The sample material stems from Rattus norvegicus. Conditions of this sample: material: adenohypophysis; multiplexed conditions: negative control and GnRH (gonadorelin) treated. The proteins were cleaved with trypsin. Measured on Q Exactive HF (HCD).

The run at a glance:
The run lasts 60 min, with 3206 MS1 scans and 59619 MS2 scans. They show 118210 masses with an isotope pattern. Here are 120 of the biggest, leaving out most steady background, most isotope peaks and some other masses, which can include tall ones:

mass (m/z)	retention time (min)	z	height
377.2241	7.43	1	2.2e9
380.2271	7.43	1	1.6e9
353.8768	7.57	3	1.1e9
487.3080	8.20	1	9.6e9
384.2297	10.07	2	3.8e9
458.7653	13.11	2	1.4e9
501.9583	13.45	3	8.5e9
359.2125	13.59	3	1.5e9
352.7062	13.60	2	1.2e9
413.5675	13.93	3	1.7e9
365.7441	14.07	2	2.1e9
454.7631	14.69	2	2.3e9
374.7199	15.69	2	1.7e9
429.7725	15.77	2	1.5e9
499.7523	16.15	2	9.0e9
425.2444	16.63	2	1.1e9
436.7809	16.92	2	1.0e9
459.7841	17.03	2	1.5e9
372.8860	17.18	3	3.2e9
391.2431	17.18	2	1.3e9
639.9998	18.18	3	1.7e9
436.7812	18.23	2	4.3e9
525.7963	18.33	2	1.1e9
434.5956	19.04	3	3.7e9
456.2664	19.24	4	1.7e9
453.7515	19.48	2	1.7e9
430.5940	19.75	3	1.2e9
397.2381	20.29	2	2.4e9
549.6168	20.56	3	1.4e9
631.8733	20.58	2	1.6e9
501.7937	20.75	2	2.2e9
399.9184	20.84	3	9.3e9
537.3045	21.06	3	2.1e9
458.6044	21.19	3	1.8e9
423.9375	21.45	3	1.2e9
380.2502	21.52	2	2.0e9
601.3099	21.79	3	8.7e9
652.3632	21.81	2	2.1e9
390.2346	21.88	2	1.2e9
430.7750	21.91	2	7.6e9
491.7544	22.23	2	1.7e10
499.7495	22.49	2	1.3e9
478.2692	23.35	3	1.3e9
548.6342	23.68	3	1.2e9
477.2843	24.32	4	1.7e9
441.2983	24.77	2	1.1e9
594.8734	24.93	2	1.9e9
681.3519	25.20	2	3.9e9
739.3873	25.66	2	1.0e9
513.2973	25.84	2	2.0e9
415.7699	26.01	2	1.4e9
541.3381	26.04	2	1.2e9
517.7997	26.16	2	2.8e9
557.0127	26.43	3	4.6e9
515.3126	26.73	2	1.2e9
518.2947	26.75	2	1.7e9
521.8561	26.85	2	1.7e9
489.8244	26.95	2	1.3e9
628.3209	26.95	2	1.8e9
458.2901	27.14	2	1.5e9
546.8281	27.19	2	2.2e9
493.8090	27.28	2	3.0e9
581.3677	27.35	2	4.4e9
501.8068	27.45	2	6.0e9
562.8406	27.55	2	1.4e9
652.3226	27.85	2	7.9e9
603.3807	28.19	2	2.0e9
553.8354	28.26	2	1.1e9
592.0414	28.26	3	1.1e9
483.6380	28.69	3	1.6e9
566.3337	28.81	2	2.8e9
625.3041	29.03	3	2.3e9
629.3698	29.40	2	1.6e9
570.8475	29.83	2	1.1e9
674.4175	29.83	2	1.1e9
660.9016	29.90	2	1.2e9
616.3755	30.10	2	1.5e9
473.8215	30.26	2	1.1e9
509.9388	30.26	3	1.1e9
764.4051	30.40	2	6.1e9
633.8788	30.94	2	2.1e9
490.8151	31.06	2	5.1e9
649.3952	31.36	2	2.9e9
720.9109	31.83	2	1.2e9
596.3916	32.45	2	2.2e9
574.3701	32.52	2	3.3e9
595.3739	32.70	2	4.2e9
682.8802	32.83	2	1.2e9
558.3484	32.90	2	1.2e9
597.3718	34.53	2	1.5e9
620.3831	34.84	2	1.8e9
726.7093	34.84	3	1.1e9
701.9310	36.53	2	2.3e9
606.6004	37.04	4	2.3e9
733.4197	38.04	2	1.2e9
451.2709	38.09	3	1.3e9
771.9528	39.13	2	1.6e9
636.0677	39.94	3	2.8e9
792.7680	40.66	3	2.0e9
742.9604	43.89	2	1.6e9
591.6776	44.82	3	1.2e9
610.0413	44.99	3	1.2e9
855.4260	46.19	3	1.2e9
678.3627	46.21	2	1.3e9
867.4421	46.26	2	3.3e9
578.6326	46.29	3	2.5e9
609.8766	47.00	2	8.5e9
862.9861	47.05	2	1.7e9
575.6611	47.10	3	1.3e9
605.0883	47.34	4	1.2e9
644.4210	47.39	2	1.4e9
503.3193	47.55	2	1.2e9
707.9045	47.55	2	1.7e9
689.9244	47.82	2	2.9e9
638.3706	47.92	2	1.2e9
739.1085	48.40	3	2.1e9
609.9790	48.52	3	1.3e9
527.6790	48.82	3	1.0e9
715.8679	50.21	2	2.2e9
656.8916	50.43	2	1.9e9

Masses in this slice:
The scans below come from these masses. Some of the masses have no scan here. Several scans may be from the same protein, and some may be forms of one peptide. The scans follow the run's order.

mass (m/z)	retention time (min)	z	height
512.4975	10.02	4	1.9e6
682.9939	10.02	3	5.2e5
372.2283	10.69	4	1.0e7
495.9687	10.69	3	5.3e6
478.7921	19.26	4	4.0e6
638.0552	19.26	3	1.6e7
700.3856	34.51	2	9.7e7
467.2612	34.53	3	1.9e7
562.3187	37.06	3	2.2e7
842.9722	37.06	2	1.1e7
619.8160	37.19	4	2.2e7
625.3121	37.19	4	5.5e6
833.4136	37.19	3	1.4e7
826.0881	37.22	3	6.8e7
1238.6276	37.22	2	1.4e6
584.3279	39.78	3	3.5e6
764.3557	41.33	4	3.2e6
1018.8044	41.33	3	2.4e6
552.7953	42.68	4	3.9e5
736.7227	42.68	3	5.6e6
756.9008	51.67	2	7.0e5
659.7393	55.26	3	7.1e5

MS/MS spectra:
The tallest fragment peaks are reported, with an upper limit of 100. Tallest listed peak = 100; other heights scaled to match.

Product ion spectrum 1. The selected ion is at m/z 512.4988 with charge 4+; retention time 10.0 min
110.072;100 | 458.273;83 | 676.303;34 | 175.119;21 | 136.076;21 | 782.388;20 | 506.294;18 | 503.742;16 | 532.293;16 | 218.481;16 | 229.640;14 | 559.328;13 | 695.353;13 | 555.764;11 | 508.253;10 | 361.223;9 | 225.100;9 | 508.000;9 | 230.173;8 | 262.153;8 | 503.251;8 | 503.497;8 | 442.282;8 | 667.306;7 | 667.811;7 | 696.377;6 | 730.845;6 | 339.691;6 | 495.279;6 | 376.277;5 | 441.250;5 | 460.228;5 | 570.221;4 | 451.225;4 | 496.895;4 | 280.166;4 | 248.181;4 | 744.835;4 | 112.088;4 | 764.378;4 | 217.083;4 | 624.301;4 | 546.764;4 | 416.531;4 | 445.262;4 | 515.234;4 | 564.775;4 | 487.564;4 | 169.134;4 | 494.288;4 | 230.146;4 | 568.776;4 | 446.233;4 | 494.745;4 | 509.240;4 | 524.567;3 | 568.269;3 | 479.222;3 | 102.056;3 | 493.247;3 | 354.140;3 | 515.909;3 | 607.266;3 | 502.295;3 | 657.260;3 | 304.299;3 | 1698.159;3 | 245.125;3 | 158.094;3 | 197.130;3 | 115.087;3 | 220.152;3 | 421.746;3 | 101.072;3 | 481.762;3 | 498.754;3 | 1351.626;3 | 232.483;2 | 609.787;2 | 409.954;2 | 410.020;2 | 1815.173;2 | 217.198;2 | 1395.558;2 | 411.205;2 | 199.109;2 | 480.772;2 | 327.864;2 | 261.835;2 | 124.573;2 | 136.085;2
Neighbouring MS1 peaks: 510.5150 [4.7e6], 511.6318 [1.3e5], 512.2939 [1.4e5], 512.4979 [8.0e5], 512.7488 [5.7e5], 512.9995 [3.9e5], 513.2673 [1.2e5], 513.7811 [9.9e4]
Likeliest peptide: (+229.16)-NTSYSHSETDHTPVSR, very strong, 99%
Source protein: Sentrin-specific protease 7 (Senp7, D3ZF42)
What each peak is:
* 175.119 = y1
* 262.153 = y2
* 361.223 = y3
* 458.273 = y4
* 229.640 = y4 2+
* 559.328 = y5
* 280.166 = y5 2+
* 696.377 = y6
* 564.775 = y10 2+
* 445.262 = b2
* 532.293 = b3
* 695.353 = b4
* 782.388 = b5
* 460.228 = b6 2+
* 503.742 = b7 2+
* 568.269 = b8 2+
* 676.303 = b10 2+
* 744.835 = b11 2+
* 496.895 = b11 3+
* 158.094 = y1-NH3
* 245.125 = y2-NH3
* 441.250 = y4-NH3
* 339.691 = y6-H2O 2+
* 555.764 = y10-H2O 2+
* 624.301 = y11-H2O 2+
* 667.811 = y12-H2O 2+
* 764.378 = b5-H2O
* 451.225 = b6-H2O 2+
* 494.745 = b7-H2O 2+
* 609.787 = b9-H2O 2+
* 667.306 = b10-H2O 2+
* 508.000 = precursor-H2O 4+
* 169.134 = int(PV-CO)
* 197.130 = int(PV)
* 199.109 = int(TP)
* 217.083 = int(SE)
* 225.100 = int(SH)
* 354.140 = int(HSE)
* 102.056 = imm E
* 110.072 = imm H
* 112.088 = imm R-NH3
* 136.076 = imm Y
* 230.173 = cleaved tag
* 508.253 = precursor-H2O 4+ isotope

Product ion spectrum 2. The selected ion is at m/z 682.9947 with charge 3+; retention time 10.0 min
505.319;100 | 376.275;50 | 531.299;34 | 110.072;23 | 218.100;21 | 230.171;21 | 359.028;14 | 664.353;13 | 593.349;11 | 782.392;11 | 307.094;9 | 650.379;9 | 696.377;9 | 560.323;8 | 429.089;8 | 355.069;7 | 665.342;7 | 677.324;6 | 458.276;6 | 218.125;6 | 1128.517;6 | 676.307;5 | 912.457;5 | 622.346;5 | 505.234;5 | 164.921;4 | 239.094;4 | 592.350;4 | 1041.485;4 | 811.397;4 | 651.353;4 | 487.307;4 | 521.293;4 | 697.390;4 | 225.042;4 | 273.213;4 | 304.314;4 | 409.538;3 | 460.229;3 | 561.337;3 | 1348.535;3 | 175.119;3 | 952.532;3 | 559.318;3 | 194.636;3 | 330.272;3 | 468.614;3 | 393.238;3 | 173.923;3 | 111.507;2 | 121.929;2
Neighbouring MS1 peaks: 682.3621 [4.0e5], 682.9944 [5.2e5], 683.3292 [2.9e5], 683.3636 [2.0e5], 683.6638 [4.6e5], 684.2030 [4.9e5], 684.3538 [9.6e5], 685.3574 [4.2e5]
Same neutral mass as scan 1, at another charge and at about the same time. Shared peaks include scan 1's b5, b6 2+, b10 2+, y1, y4, y5 and y6.
Likeliest peptide: (+229.16)-NTSYSHSETDHTPVSR, very strong, 99%
Source protein: Sentrin-specific protease 7 (Senp7, D3ZF42)
What each peak is:
* 175.119 = y1
* 458.276 = y4
* 559.318 = y5
* 696.377 = y6
* 811.397 = y7
* 912.457 = y8
* 1041.485 = y9
* 1128.517 = y10
* 782.392 = b5
* 460.229 = b6 2+
* 676.307 = b10 2+
* 677.324 = precursor-NH3 3+
* 110.072 = imm H
* 230.171 = cleaved tag

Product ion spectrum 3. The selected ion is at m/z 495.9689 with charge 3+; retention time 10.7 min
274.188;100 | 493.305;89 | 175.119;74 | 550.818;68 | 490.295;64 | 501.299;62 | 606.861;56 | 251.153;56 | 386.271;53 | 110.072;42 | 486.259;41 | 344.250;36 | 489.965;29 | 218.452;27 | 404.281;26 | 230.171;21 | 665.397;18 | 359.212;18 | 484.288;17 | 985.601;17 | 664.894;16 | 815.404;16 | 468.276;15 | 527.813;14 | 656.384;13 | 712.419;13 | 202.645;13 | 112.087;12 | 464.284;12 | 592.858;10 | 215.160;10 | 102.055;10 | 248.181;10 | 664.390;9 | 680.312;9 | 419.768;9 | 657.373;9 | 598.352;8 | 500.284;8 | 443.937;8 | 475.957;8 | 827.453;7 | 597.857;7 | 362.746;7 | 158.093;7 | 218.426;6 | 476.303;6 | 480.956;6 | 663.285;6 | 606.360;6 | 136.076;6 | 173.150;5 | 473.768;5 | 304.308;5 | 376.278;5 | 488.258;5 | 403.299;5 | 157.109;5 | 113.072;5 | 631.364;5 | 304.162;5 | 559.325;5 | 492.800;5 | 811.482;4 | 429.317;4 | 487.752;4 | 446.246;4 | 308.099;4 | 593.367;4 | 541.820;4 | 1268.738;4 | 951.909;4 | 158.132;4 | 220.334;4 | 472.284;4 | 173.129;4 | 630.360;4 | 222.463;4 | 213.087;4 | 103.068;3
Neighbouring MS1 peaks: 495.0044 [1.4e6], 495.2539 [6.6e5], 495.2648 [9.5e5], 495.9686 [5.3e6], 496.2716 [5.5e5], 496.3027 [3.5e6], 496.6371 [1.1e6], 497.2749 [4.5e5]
Likeliest peptide: (+229.16)-RN(+0.98)QK(+229.16)PEVR, strong, 90%
Source protein: Large ribosomal subunit protein eL24 (Rpl24, P83732)
What each peak is:
* 175.119 = y1
* 274.188 = y2
* 500.284 = y4
* 985.601 = y6
* 493.305 = y6 2+
* 550.818 = y7 2+
* 386.271 = b1
* 501.299 = b2
* 251.153 = b2 2+
* 606.861 = b6 2+
* 157.109 = y1-H2O
* 158.093 = y1-NH3
* 597.857 = b6-H2O 2+
* 598.352 = b6-NH3 2+
* 489.965 = precursor-H2O 3+
* 490.295 = precursor-NH3 3+
* 712.419 = int(QK(+229.16)PE)
* 102.055 = imm E
* 112.087 = imm R-NH3
* 230.171 = cleaved tag

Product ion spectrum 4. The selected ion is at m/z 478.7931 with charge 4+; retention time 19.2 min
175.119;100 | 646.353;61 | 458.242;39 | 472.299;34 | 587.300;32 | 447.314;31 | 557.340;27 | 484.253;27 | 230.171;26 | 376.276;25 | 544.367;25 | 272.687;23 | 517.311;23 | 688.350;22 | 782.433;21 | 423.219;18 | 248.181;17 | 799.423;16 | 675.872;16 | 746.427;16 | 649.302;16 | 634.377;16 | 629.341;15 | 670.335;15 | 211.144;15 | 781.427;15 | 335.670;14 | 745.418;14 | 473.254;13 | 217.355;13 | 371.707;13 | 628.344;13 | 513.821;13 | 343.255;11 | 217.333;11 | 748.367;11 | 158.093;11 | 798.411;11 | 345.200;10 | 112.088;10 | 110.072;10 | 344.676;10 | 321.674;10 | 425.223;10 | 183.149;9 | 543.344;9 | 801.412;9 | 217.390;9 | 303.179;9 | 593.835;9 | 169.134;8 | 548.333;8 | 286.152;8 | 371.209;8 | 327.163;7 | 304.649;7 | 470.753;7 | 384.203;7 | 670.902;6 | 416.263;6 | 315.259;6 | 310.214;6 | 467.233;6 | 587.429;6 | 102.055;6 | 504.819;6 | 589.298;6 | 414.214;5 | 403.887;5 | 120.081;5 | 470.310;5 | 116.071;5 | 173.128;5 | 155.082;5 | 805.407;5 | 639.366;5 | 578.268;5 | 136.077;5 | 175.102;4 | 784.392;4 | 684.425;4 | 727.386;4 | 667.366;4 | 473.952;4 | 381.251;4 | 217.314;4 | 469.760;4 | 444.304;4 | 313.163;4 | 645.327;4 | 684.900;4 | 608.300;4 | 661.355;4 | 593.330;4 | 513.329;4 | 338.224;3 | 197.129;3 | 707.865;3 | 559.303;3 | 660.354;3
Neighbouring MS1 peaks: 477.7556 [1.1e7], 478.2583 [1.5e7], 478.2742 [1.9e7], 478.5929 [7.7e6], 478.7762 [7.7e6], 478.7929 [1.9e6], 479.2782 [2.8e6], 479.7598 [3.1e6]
Likeliest peptide: (+229.16)-K(+229.16)PPSASSPGTPAK(+229.16), very strong, 99%
Source protein: Golgi reassembly-stacking protein 1 (Gorasp1, O35254)
What each peak is:
* 376.276 = y1
* 447.314 = y2
* 544.367 = y3
* 272.687 = y3 2+
* 587.429 = b1
* 470.310 = b5 2+
* 513.821 = b6 2+
* 557.340 = b7 2+
* 634.377 = b9 2+
* 684.900 = b10 2+
* 684.425 = y5-H2O
* 504.819 = b6-H2O 2+
* 548.333 = b7-H2O 2+
* 230.171 = cleaved tag
Probably mixed in: (+229.16)-DQNTVETLQR, 3+, precursor 478.26. Ions: y1 175.119, y2 303.179, y3 416.263, b2 473.254, y4 517.311, b3 587.300, y5 646.353, b4 688.350, y6 745.418

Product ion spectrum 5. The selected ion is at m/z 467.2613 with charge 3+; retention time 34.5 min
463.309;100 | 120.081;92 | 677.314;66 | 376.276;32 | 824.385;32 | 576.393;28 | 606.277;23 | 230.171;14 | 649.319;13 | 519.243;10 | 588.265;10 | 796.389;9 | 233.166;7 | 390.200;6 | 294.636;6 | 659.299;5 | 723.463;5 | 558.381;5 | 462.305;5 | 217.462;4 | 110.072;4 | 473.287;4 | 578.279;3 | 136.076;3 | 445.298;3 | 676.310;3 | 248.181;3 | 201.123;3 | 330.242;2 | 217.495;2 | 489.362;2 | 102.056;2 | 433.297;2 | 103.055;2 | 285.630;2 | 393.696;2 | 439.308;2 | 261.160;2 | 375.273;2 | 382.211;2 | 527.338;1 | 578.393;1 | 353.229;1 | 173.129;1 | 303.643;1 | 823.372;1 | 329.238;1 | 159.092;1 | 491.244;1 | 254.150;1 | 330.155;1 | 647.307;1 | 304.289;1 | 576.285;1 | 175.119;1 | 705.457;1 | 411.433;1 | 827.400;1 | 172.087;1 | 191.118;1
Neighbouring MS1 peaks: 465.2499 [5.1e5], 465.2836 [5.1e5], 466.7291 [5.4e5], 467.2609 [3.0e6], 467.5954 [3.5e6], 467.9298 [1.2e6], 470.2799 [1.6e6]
Likeliest peptide: (+229.16)-C(+57.02)ESAFLSK(+229.16), very strong, 99%
Source protein: Large ribosomal subunit protein eL24 (Rpl24, P83732)
What each peak is:
* 376.276 = y1
* 463.309 = y2
* 576.393 = y3
* 723.463 = y4
* 390.200 = b1
* 519.243 = b2
* 606.277 = b3
* 677.314 = b4
* 824.385 = b5
* 445.298 = y2-H2O
* 558.381 = y3-H2O
* 705.457 = y4-H2O
* 353.229 = y4-H2O 2+
* 588.265 = b3-H2O
* 659.299 = b4-H2O
* 578.279 = a3
* 649.319 = a4
* 796.389 = a5
* 173.129 = int(LS-CO)
* 201.123 = int(LS)
* 233.166 = int(FL-CO)
* 261.160 = int(FL)
* 102.056 = imm E
* 120.081 = imm F
* 230.171 = cleaved tag

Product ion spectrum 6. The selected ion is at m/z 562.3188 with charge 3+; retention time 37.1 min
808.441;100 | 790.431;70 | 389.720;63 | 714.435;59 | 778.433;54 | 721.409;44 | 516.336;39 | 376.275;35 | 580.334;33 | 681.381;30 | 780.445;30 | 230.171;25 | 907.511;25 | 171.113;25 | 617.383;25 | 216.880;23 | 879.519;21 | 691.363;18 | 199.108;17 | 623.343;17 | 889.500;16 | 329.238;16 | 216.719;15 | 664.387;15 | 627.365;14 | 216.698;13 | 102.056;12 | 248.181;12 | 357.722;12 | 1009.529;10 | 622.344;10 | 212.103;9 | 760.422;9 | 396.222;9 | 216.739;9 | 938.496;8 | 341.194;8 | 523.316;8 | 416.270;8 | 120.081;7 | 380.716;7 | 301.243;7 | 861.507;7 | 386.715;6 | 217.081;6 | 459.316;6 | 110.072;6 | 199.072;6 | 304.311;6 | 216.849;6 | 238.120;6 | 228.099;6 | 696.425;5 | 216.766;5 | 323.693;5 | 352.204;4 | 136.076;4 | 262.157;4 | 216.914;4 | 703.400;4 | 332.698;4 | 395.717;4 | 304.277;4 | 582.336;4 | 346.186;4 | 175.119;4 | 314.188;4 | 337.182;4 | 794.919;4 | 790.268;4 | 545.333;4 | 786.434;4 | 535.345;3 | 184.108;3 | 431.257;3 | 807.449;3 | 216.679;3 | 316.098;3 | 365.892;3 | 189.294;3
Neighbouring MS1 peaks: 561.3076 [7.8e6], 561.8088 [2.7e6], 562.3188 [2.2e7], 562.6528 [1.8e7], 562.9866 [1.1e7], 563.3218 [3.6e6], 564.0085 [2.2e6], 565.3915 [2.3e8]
Likeliest peptide: (+229.16)-VSFTGSVPTGM(+15.99)K(+229.16), very strong, 99%
Source protein: 4-trimethylaminobutyraldehyde dehydrogenase (Aldh9a1, Q9JLJ3)
What each peak is:
* 376.275 = y1
* 523.316 = y2
* 262.157 = y2 2+
* 580.334 = y3
* 681.381 = y4
* 341.194 = y4 2+
* 778.433 = y5
* 389.720 = y5 2+
* 329.238 = b1
* 416.270 = b2
* 664.387 = b4
* 721.409 = b5
* 808.441 = b6
* 907.511 = b7
* 459.316 = y2-CH4SO
* 516.336 = y3-CH4SO
* 617.383 = y4-CH4SO
* 714.435 = y5-CH4SO
* 760.422 = y5-H2O
* 357.722 = y5-CH4SO 2+
* 380.716 = y5-H2O 2+
* 545.333 = b3-H2O
* 703.400 = b5-H2O
* 790.431 = b6-H2O
* 889.500 = b7-H2O
* 301.243 = a1
* 535.345 = a3
* 780.445 = a6
* 879.519 = a7
* 171.113 = int(PT-CO)
* 199.108 = int(PT)
* 120.081 = imm F
* 230.171 = cleaved tag

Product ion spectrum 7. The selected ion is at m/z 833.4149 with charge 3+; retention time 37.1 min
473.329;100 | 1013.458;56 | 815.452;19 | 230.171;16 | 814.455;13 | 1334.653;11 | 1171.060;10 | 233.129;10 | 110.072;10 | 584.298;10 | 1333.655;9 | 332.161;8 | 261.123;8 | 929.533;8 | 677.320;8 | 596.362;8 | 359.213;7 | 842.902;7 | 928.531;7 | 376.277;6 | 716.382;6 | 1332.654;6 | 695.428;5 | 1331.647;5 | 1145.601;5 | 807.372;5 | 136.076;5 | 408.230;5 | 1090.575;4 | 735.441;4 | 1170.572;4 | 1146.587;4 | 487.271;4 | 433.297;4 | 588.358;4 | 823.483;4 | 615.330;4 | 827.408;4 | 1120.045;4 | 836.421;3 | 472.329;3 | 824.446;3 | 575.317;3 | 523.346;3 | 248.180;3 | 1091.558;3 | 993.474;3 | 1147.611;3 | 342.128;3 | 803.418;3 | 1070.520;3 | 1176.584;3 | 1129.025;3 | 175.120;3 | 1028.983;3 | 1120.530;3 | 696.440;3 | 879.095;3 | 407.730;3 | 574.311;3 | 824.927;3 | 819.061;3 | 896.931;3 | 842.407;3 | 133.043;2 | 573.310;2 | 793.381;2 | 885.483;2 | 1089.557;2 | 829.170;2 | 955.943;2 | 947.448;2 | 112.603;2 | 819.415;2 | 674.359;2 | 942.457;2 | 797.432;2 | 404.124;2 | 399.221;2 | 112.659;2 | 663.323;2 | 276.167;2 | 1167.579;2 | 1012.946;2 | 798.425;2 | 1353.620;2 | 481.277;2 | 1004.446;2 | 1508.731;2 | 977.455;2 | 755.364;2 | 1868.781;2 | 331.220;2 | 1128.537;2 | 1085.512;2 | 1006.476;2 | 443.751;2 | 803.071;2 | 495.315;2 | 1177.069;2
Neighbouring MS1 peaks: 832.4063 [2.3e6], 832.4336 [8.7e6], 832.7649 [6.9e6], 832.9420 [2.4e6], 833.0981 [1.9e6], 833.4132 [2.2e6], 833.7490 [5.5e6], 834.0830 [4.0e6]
Likeliest peptide: (+229.16)-EQGATVLC(+57.02)GGEPYAPEDPK(+229.16) with a sodium ion in place of a proton (+21.982 Da) (unlocalised), strong, 90%
Source protein: 4-trimethylaminobutyraldehyde dehydrogenase (Aldh9a1, Q9JLJ3)
What each peak is:
* 376.277 = y1
* 473.329 = y2
* 588.358 = y3
* 814.455 = y5
* 407.730 = y5 2+
* 885.483 = y6
* 573.310 = y8 2+
* 677.320 = y10 2+
* 842.407 = y13 2+
* 942.457 = y15 2+
* 1006.476 = y17 2+
* 1070.520 = y18 2+
* 359.213 = b1
* 487.271 = b2
* 615.330 = b4
* 716.382 = b5
* 815.452 = b6
* 928.531 = b7
* 1145.601 = b9
* 1353.620 = b11
* 399.221 = y5-NH3 2+
* 797.432 = b6-H2O
* 798.425 = b6-NH3
* 1128.537 = b9-NH3
* 331.220 = a1
* 827.408 = precursor-H2O 3+
* 332.161 = int(PYA)
* 342.128 = int(PED)
* 133.043 = imm C(cam)
* 136.076 = imm Y
* 230.171 = cleaved tag

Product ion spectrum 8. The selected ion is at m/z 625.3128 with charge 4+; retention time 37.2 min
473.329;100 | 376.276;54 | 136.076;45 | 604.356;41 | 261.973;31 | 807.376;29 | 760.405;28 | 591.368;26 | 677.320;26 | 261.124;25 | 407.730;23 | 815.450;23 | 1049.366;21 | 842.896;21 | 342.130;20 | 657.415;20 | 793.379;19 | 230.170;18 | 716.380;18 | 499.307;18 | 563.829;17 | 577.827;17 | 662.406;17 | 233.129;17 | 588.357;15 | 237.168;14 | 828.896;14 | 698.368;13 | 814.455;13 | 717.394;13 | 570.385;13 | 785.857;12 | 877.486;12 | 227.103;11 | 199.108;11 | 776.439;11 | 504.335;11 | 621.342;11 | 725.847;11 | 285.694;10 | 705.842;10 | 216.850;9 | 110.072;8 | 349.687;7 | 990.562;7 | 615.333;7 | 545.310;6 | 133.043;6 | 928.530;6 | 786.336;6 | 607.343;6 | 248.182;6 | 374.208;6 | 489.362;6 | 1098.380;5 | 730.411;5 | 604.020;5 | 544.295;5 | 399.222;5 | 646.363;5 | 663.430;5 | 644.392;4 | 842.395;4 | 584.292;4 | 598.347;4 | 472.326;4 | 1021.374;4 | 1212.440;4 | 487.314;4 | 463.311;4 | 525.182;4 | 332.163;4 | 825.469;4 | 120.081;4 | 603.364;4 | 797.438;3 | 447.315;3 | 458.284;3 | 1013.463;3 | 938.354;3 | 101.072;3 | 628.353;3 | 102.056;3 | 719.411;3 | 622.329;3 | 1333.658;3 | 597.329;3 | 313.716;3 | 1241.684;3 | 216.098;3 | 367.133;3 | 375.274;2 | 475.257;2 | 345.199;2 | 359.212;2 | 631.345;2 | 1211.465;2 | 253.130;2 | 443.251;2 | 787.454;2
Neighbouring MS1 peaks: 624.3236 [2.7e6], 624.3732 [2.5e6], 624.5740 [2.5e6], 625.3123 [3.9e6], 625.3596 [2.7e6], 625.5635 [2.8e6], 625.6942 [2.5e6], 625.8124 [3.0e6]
Same neutral mass as scan 7, in a different charge state and at about the same time. Recurring here: that scan's b7, y1, y2, y3, y5, y5 2+, y10 2+ and y13 2+.
Likeliest peptide: (+229.16)-EQGATVLC(+57.02)GGEPYAPEDPK(+229.16) with a sodium ion in place of a proton (+21.982 Da); the site is not settled, strong, 90%
Source protein: 4-trimethylaminobutyraldehyde dehydrogenase (Aldh9a1, Q9JLJ3)
What each peak is:
* 376.276 = y1
* 473.329 = y2
* 237.168 = y2 2+
* 588.357 = y3
* 717.394 = y4
* 814.455 = y5
* 407.730 = y5 2+
* 443.251 = y6 2+
* 677.320 = y10 2+
* 705.842 = y11 2+
* 785.857 = y12 2+
* 842.395 = y13 2+
* 359.212 = b1
* 544.295 = b3
* 615.333 = b4
* 716.380 = b5
* 815.450 = b6
* 928.530 = b7
* 399.222 = y5-NH3 2+
* 597.329 = b4-H2O
* 698.368 = b5-H2O
* 797.438 = b6-H2O
* 787.454 = a6
* 332.163 = int(PYA)
* 342.130 = int(PED)
* 101.072 = imm Q
* 102.056 = imm E
* 133.043 = imm C(cam)
* 136.076 = imm Y
* 230.170 = cleaved tag

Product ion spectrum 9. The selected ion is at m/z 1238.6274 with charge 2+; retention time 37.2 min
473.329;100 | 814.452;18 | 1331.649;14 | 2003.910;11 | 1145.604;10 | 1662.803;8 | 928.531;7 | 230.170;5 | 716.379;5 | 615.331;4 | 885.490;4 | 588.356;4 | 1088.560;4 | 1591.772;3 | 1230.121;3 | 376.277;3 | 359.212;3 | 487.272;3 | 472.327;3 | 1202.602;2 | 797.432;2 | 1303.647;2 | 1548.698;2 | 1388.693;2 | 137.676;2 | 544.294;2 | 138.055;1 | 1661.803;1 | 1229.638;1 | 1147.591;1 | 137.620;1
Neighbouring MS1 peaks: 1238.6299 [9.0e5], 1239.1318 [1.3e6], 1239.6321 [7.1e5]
Relative to scan 8, this peptide measures about 21.98 Da lighter. Shared peaks include that scan's b3, b4, b5, b7, y1, y2, y3 and y5.
Likeliest peptide: (+229.16)-EQGATVLC(+57.02)GGEPYAPEDPK(+229.16), very strong, 99%
Source protein: 4-trimethylaminobutyraldehyde dehydrogenase (Aldh9a1, Q9JLJ3)
What each peak is:
* 376.277 = y1
* 473.329 = y2
* 588.356 = y3
* 814.452 = y5
* 885.490 = y6
* 1388.693 = y11
* 1661.803 = y13
* 359.212 = b1
* 487.272 = b2
* 544.294 = b3
* 615.331 = b4
* 716.379 = b5
* 928.531 = b7
* 1088.560 = b8
* 1202.602 = b10
* 1331.649 = b11
* 1591.772 = b13
* 1662.803 = b14
* 2003.910 = b17
* 797.432 = b6-H2O
* 1303.647 = a11
* 1230.121 = precursor-NH3 2+
* 230.170 = cleaved tag

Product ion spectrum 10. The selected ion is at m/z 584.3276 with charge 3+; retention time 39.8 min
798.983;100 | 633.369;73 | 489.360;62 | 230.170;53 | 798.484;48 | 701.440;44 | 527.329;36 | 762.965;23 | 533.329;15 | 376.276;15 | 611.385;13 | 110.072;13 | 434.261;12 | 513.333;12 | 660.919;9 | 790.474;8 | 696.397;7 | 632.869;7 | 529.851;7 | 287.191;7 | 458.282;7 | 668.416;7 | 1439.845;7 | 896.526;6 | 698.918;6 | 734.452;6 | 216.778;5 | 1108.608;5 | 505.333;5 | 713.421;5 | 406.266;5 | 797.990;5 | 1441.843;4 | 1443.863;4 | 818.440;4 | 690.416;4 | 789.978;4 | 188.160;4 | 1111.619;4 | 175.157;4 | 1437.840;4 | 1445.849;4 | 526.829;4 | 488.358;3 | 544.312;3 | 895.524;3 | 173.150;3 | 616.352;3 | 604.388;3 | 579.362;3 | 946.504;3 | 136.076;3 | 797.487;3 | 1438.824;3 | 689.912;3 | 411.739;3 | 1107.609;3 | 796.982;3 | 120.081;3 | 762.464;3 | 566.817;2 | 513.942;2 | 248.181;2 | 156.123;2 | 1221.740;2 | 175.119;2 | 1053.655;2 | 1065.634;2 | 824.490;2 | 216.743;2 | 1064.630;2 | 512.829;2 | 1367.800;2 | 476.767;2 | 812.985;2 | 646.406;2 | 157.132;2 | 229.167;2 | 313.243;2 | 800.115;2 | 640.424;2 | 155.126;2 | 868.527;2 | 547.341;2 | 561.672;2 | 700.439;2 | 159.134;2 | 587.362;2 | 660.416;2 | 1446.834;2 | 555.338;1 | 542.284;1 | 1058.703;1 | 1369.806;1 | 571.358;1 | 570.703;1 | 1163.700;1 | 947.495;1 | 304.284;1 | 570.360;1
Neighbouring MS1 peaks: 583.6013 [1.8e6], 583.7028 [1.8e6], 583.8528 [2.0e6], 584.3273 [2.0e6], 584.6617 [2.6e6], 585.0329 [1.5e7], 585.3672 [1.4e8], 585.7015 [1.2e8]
Likeliest peptide: (+229.16)-LDPLHQSLNLSER, weak, 55%; alternatively (+229.16)-GFPTDATLDDIK(+229.16), very weak, 10%
The fragments do not clearly separate these candidates.
Source protein: Sentrin-specific protease 7 (Senp7, D3ZF42), if the peptide is right
What each peak is, assuming the first:
* 175.119 = y1
* 818.440 = y7
* 946.504 = y8
* 542.284 = y9 2+
* 458.282 = b2
* 555.338 = b3
* 668.416 = b4
* 640.424 = a4
* 110.072 = imm H
* 230.170 = cleaved tag

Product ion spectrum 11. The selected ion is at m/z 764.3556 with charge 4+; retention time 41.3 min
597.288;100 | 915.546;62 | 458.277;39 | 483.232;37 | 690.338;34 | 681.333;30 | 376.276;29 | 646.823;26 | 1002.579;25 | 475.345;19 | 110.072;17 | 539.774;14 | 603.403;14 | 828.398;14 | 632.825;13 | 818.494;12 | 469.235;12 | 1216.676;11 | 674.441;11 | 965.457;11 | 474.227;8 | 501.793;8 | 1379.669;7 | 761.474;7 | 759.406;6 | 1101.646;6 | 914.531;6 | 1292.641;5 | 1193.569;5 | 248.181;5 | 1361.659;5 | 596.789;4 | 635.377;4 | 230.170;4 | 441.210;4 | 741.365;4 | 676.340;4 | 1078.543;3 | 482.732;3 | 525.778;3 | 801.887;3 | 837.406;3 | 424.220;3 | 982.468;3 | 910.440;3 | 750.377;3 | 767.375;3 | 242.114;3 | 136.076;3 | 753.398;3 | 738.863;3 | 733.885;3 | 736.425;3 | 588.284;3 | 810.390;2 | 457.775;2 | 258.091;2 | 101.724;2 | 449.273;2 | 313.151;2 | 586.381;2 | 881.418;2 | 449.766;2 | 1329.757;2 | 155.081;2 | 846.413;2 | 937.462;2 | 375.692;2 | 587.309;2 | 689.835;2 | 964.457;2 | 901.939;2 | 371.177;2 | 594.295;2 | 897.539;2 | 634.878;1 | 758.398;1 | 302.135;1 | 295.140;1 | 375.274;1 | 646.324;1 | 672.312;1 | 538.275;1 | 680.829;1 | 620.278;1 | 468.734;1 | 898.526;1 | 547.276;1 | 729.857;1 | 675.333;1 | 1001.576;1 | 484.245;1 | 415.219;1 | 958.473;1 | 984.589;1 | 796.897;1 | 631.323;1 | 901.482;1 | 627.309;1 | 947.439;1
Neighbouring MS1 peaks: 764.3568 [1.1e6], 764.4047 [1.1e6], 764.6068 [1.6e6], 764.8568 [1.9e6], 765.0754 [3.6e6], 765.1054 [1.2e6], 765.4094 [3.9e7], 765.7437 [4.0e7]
Likeliest peptide: (+229.16)-HGYYMTPC(+57.02)ILTNC(+57.02)TDDM(+15.99)TC(+57.02)VK(+229.16), strong, 90%
Source protein: 4-trimethylaminobutyraldehyde dehydrogenase (Aldh9a1, Q9JLJ3)
What each peak is:
* 376.276 = y1
* 475.345 = y2
* 635.377 = y3
* 736.425 = y4
* 587.309 = b3
* 750.377 = b4
* 375.692 = b4 2+
* 881.418 = b5
* 441.210 = b5 2+
* 982.468 = b6
* 620.278 = b8 2+
* 964.457 = b6-H2O
* 482.732 = b6-H2O 2+
* 110.072 = imm H
* 136.076 = imm Y
* 230.170 = cleaved tag

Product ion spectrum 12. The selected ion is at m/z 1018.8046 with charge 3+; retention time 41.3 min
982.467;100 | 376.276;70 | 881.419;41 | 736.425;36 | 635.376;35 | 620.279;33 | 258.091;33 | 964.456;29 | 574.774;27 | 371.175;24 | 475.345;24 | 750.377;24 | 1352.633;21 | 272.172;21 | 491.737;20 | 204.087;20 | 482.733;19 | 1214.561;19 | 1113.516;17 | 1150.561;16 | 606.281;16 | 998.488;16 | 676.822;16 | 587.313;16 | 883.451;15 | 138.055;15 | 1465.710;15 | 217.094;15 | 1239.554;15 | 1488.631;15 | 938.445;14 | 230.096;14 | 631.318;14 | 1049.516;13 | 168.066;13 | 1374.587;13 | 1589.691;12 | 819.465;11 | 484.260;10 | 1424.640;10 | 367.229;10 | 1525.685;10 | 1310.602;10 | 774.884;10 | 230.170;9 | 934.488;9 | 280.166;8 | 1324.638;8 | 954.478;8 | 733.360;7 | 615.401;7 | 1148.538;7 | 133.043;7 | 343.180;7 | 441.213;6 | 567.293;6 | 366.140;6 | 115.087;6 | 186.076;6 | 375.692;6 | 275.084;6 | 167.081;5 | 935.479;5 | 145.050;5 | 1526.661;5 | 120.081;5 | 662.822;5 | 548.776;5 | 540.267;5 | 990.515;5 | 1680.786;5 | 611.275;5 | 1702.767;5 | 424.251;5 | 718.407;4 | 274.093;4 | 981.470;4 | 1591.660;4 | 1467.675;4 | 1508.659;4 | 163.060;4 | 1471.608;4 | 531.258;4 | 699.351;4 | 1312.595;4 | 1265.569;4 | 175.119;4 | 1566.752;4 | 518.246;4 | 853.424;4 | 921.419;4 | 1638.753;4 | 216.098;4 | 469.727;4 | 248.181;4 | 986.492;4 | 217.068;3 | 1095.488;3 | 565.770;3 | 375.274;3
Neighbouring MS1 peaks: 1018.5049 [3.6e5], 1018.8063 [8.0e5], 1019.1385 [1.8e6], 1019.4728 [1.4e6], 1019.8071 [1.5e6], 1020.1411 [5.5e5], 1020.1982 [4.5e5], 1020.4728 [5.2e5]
Same neutral mass as scan 11, at another charge and at about the same time. The peaks in common include that scan's b5, b5 2+, b6, b8 2+, y1, y2, y3 and y4.
Likeliest peptide: (+229.16)-HGYYMTPC(+57.02)ILTNC(+57.02)TDDM(+15.99)TC(+57.02)VK(+229.16), very strong, 99%
Source protein: 4-trimethylaminobutyraldehyde dehydrogenase (Aldh9a1, Q9JLJ3)
What each peak is:
* 376.276 = y1
* 475.345 = y2
* 635.376 = y3
* 736.425 = y4
* 883.451 = y5
* 998.488 = y6
* 1113.516 = y7
* 1214.561 = y8
* 1374.587 = y9
* 1488.631 = y10
* 1589.691 = y11
* 1702.767 = y12
* 367.229 = b1
* 424.251 = b2
* 587.313 = b3
* 750.377 = b4
* 375.692 = b4 2+
* 881.419 = b5
* 441.213 = b5 2+
* 982.467 = b6
* 491.737 = b6 2+
* 540.267 = b7 2+
* 1239.554 = b8
* 620.279 = b8 2+
* 1352.633 = b9
* 676.822 = b9 2+
* 1465.710 = b10
* 733.360 = b10 2+
* 1566.752 = b11
* 718.407 = y4-H2O
* 819.465 = y5-CH4SO
* 934.488 = y6-CH4SO
* 981.470 = y6-NH3
* 1049.516 = y7-CH4SO
* 1150.561 = y8-CH4SO
* 1424.640 = y10-CH4SO
* 1471.608 = y10-NH3
* 1525.685 = y11-CH4SO
* 964.456 = b6-H2O
* 482.733 = b6-H2O 2+
* 531.258 = b7-H2O 2+
* 611.275 = b8-H2O 2+
* 774.884 = b11-H2O 2+
* 853.424 = a5
* 954.478 = a6
* 1324.638 = a9
* 216.098 = int(TN)
* 230.096 = int(PC(+57.02)-CO)
* 258.091 = int(PC(+57.02))
* 275.084 = int(NC(+57.02))
* 371.175 = int(PC(+57.02)I)
* 484.260 = int(PC(+57.02)IL)
* 699.351 = int(PC(+57.02)ILTN)
* 133.043 = imm C(cam)
* 230.170 = cleaved tag

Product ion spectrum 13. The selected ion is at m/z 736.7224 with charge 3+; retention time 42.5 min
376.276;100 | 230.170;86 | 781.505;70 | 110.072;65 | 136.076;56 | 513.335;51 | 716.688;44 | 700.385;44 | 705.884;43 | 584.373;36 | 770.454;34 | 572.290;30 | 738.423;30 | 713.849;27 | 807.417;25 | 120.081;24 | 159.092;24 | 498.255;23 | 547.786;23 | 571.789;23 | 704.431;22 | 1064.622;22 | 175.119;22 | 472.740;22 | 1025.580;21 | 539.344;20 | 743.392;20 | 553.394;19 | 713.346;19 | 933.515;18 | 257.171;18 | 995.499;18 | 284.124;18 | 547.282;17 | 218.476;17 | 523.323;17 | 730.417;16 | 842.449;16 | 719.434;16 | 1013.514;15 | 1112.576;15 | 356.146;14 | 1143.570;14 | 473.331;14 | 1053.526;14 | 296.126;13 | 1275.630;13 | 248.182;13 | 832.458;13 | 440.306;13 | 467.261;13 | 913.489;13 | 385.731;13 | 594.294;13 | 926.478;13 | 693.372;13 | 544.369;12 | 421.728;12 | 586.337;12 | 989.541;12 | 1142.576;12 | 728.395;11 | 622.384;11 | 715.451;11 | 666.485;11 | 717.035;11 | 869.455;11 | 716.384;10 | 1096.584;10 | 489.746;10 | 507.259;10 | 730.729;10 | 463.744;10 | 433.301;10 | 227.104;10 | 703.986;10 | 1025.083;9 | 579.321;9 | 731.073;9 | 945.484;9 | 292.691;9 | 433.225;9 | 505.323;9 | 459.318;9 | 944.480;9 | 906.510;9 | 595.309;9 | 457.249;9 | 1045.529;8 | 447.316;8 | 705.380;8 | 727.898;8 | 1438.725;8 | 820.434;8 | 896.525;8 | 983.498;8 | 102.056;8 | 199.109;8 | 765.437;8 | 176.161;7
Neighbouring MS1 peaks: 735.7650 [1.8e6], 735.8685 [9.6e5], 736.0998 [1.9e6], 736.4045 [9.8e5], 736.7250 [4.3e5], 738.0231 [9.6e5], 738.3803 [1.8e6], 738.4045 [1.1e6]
Likeliest peptide: (+229.16)-EINNPESVYYWAHK(+229.16), very strong, 99%
Source protein: Deoxyhypusine synthase (Dhps, Q6AY53)
What each peak is:
* 376.276 = y1
* 513.335 = y2
* 257.171 = y2 2+
* 584.373 = y3
* 292.691 = y3 2+
* 770.454 = y4
* 385.731 = y4 2+
* 933.515 = y5
* 467.261 = y5 2+
* 1096.584 = y6
* 586.337 = b3
* 700.385 = b4
* 926.478 = b6
* 1013.514 = b7
* 1112.576 = b8
* 1275.630 = b9
* 1438.725 = b10
* 995.499 = b7-H2O
* 730.729 = precursor-H2O 3+
* 102.056 = imm E
* 110.072 = imm H
* 136.076 = imm Y
* 159.092 = imm W
* 230.170 = cleaved tag

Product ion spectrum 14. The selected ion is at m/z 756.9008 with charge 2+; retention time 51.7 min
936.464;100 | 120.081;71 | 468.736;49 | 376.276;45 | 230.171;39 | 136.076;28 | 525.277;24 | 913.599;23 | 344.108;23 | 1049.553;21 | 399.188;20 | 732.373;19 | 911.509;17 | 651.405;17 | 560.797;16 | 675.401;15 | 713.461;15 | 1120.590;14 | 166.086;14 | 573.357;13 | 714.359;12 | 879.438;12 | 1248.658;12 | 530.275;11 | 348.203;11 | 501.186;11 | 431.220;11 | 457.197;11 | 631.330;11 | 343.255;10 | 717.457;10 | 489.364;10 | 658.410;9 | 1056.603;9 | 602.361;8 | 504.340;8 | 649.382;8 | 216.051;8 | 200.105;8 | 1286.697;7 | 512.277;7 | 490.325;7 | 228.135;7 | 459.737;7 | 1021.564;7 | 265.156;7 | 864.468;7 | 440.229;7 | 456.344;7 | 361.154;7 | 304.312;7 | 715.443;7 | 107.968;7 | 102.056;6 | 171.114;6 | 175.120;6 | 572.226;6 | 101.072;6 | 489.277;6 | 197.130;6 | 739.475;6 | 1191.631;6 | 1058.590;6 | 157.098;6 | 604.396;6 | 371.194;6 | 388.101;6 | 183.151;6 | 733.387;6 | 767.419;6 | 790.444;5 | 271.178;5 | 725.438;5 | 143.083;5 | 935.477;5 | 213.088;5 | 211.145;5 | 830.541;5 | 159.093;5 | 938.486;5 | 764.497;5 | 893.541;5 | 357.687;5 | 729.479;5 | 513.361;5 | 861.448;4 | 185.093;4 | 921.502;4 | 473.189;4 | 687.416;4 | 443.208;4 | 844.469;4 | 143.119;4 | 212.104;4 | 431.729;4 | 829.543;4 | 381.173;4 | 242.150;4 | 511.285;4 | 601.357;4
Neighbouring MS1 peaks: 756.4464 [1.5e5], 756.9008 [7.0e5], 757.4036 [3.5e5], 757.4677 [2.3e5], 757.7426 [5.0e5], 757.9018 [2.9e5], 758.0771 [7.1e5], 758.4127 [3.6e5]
Likeliest peptide: (+229.16)-ANDTTFGLAAGVF, very strong, 99%
Source protein: 4-trimethylaminobutyraldehyde dehydrogenase (Aldh9a1, Q9JLJ3)
What each peak is:
* 166.086 = y1
* 265.156 = y2
* 530.275 = b3
* 631.330 = b4
* 732.373 = b5
* 879.438 = b6
* 936.464 = b7
* 1049.553 = b8
* 1120.590 = b9
* 1191.631 = b10
* 1248.658 = b11
* 864.468 = y9-H2O
* 512.277 = b3-H2O
* 714.359 = b5-H2O
* 861.448 = b6-H2O
* 1021.564 = a8
* 200.105 = int(AAG)
* 228.135 = int(AGV)
* 242.150 = int(GLA)
* 120.081 = imm F
* 230.171 = cleaved tag

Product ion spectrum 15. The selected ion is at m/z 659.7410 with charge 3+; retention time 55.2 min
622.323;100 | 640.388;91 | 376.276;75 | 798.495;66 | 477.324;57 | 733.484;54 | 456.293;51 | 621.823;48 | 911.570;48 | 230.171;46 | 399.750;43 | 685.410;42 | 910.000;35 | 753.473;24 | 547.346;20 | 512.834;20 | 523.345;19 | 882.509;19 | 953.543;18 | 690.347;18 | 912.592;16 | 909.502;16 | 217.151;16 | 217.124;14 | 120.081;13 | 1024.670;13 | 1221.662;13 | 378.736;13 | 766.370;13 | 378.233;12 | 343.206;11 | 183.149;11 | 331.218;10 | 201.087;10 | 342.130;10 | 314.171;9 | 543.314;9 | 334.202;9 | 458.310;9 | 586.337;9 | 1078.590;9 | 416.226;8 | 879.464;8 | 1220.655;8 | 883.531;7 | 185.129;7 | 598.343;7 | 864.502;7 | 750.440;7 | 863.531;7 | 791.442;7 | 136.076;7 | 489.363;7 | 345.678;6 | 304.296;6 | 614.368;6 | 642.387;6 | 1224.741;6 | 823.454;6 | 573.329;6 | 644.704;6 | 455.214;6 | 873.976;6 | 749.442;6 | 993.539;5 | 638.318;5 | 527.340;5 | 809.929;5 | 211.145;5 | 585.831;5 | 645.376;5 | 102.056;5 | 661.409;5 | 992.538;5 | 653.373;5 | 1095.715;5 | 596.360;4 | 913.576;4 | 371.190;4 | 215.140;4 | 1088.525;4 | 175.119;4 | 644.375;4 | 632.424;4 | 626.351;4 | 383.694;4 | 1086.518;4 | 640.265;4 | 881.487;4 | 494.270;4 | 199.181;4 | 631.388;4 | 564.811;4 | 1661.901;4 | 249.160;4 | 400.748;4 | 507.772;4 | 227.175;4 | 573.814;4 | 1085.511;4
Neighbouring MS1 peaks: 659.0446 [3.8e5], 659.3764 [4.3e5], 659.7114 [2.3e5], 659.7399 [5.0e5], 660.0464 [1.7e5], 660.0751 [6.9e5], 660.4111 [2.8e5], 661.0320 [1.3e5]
Likeliest peptide: (+229.16)-TPVSALLLAEIYTK(+229.16), very strong, 99%
Source protein: 4-trimethylaminobutyraldehyde dehydrogenase (Aldh9a1, Q9JLJ3)
What each peak is:
* 376.276 = y1
* 477.324 = y2
* 640.388 = y3
* 753.473 = y4
* 882.509 = y5
* 953.543 = y6
* 331.218 = b1
* 527.340 = b3
* 614.368 = b4
* 685.410 = b5
* 798.495 = b6
* 911.570 = b7
* 1024.670 = b8
* 1224.741 = b10
* 864.502 = y5-H2O
* 596.360 = b4-H2O
* 314.171 = int(LAE)
* 102.056 = imm E
* 136.076 = imm Y
* 230.171 = cleaved tag

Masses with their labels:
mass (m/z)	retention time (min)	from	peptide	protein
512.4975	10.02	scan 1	(+229.16)-NTSYSHSETDHTPVSR	Senp7
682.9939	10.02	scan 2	(+229.16)-NTSYSHSETDHTPVSR	Senp7
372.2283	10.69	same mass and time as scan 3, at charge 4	(+229.16)-RN(+0.98)QK(+229.16)PEVR	Rpl24
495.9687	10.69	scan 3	(+229.16)-RN(+0.98)QK(+229.16)PEVR	Rpl24
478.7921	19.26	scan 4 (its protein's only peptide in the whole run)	(+229.16)-K(+229.16)PPSASSPGTPAK(+229.16)	Gorasp1 (rests on one peptide)
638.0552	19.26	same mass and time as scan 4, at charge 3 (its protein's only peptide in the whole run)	(+229.16)-K(+229.16)PPSASSPGTPAK(+229.16)	Gorasp1 (rests on one peptide)
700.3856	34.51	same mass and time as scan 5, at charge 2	(+229.16)-C(+57.02)ESAFLSK(+229.16)	Rpl24
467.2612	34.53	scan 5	(+229.16)-C(+57.02)ESAFLSK(+229.16)	Rpl24
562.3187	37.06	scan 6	(+229.16)-VSFTGSVPTGM(+15.99)K(+229.16)	Aldh9a1
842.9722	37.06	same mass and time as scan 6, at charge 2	(+229.16)-VSFTGSVPTGM(+15.99)K(+229.16)	Aldh9a1
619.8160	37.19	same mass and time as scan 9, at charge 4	(+229.16)-EQGATVLC(+57.02)GGEPYAPEDPK(+229.16)	Aldh9a1
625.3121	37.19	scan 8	(+229.16)-EQGATVLC(+57.02)GGEPYAPEDPK(+229.16) with a sodium ion in place of a proton (+21.982 Da) (unlocalised)	Aldh9a1
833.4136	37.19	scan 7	(+229.16)-EQGATVLC(+57.02)GGEPYAPEDPK(+229.16), carrying a sodium ion in place of a proton (+21.982 Da) at an undetermined site	Aldh9a1
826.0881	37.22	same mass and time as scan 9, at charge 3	(+229.16)-EQGATVLC(+57.02)GGEPYAPEDPK(+229.16)	Aldh9a1
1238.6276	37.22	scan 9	(+229.16)-EQGATVLC(+57.02)GGEPYAPEDPK(+229.16)	Aldh9a1
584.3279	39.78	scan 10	(+229.16)-LDPLHQSLNLSER (uncertain)	Senp7, if the peptide is right
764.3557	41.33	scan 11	(+229.16)-HGYYMTPC(+57.02)ILTNC(+57.02)TDDM(+15.99)TC(+57.02)VK(+229.16)	Aldh9a1
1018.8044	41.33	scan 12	(+229.16)-HGYYMTPC(+57.02)ILTNC(+57.02)TDDM(+15.99)TC(+57.02)VK(+229.16)	Aldh9a1
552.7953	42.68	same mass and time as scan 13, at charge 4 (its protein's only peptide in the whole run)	(+229.16)-EINNPESVYYWAHK(+229.16)	Dhps (rests on one peptide)
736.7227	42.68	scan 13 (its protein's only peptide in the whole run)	(+229.16)-EINNPESVYYWAHK(+229.16)	Dhps (rests on one peptide)
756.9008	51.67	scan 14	(+229.16)-ANDTTFGLAAGVF	Aldh9a1
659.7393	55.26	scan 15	(+229.16)-TPVSALLLAEIYTK(+229.16)	Aldh9a1

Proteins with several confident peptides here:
- Scans 3 and 5: 2 peptides of Large ribosomal subunit protein eL24 (Rpl24, P83732). These scans cover residues 36-43 and 94-101 of its 157 residues.
- Scans 6, 7, 8, 9, 11, 12, 14 and 15: 5 peptides of 4-trimethylaminobutyraldehyde dehydrogenase (Aldh9a1, Q9JLJ3). These scans cover residues 185-198, 228-239, 348-366, 369-389 and 412-424 of its 494 residues.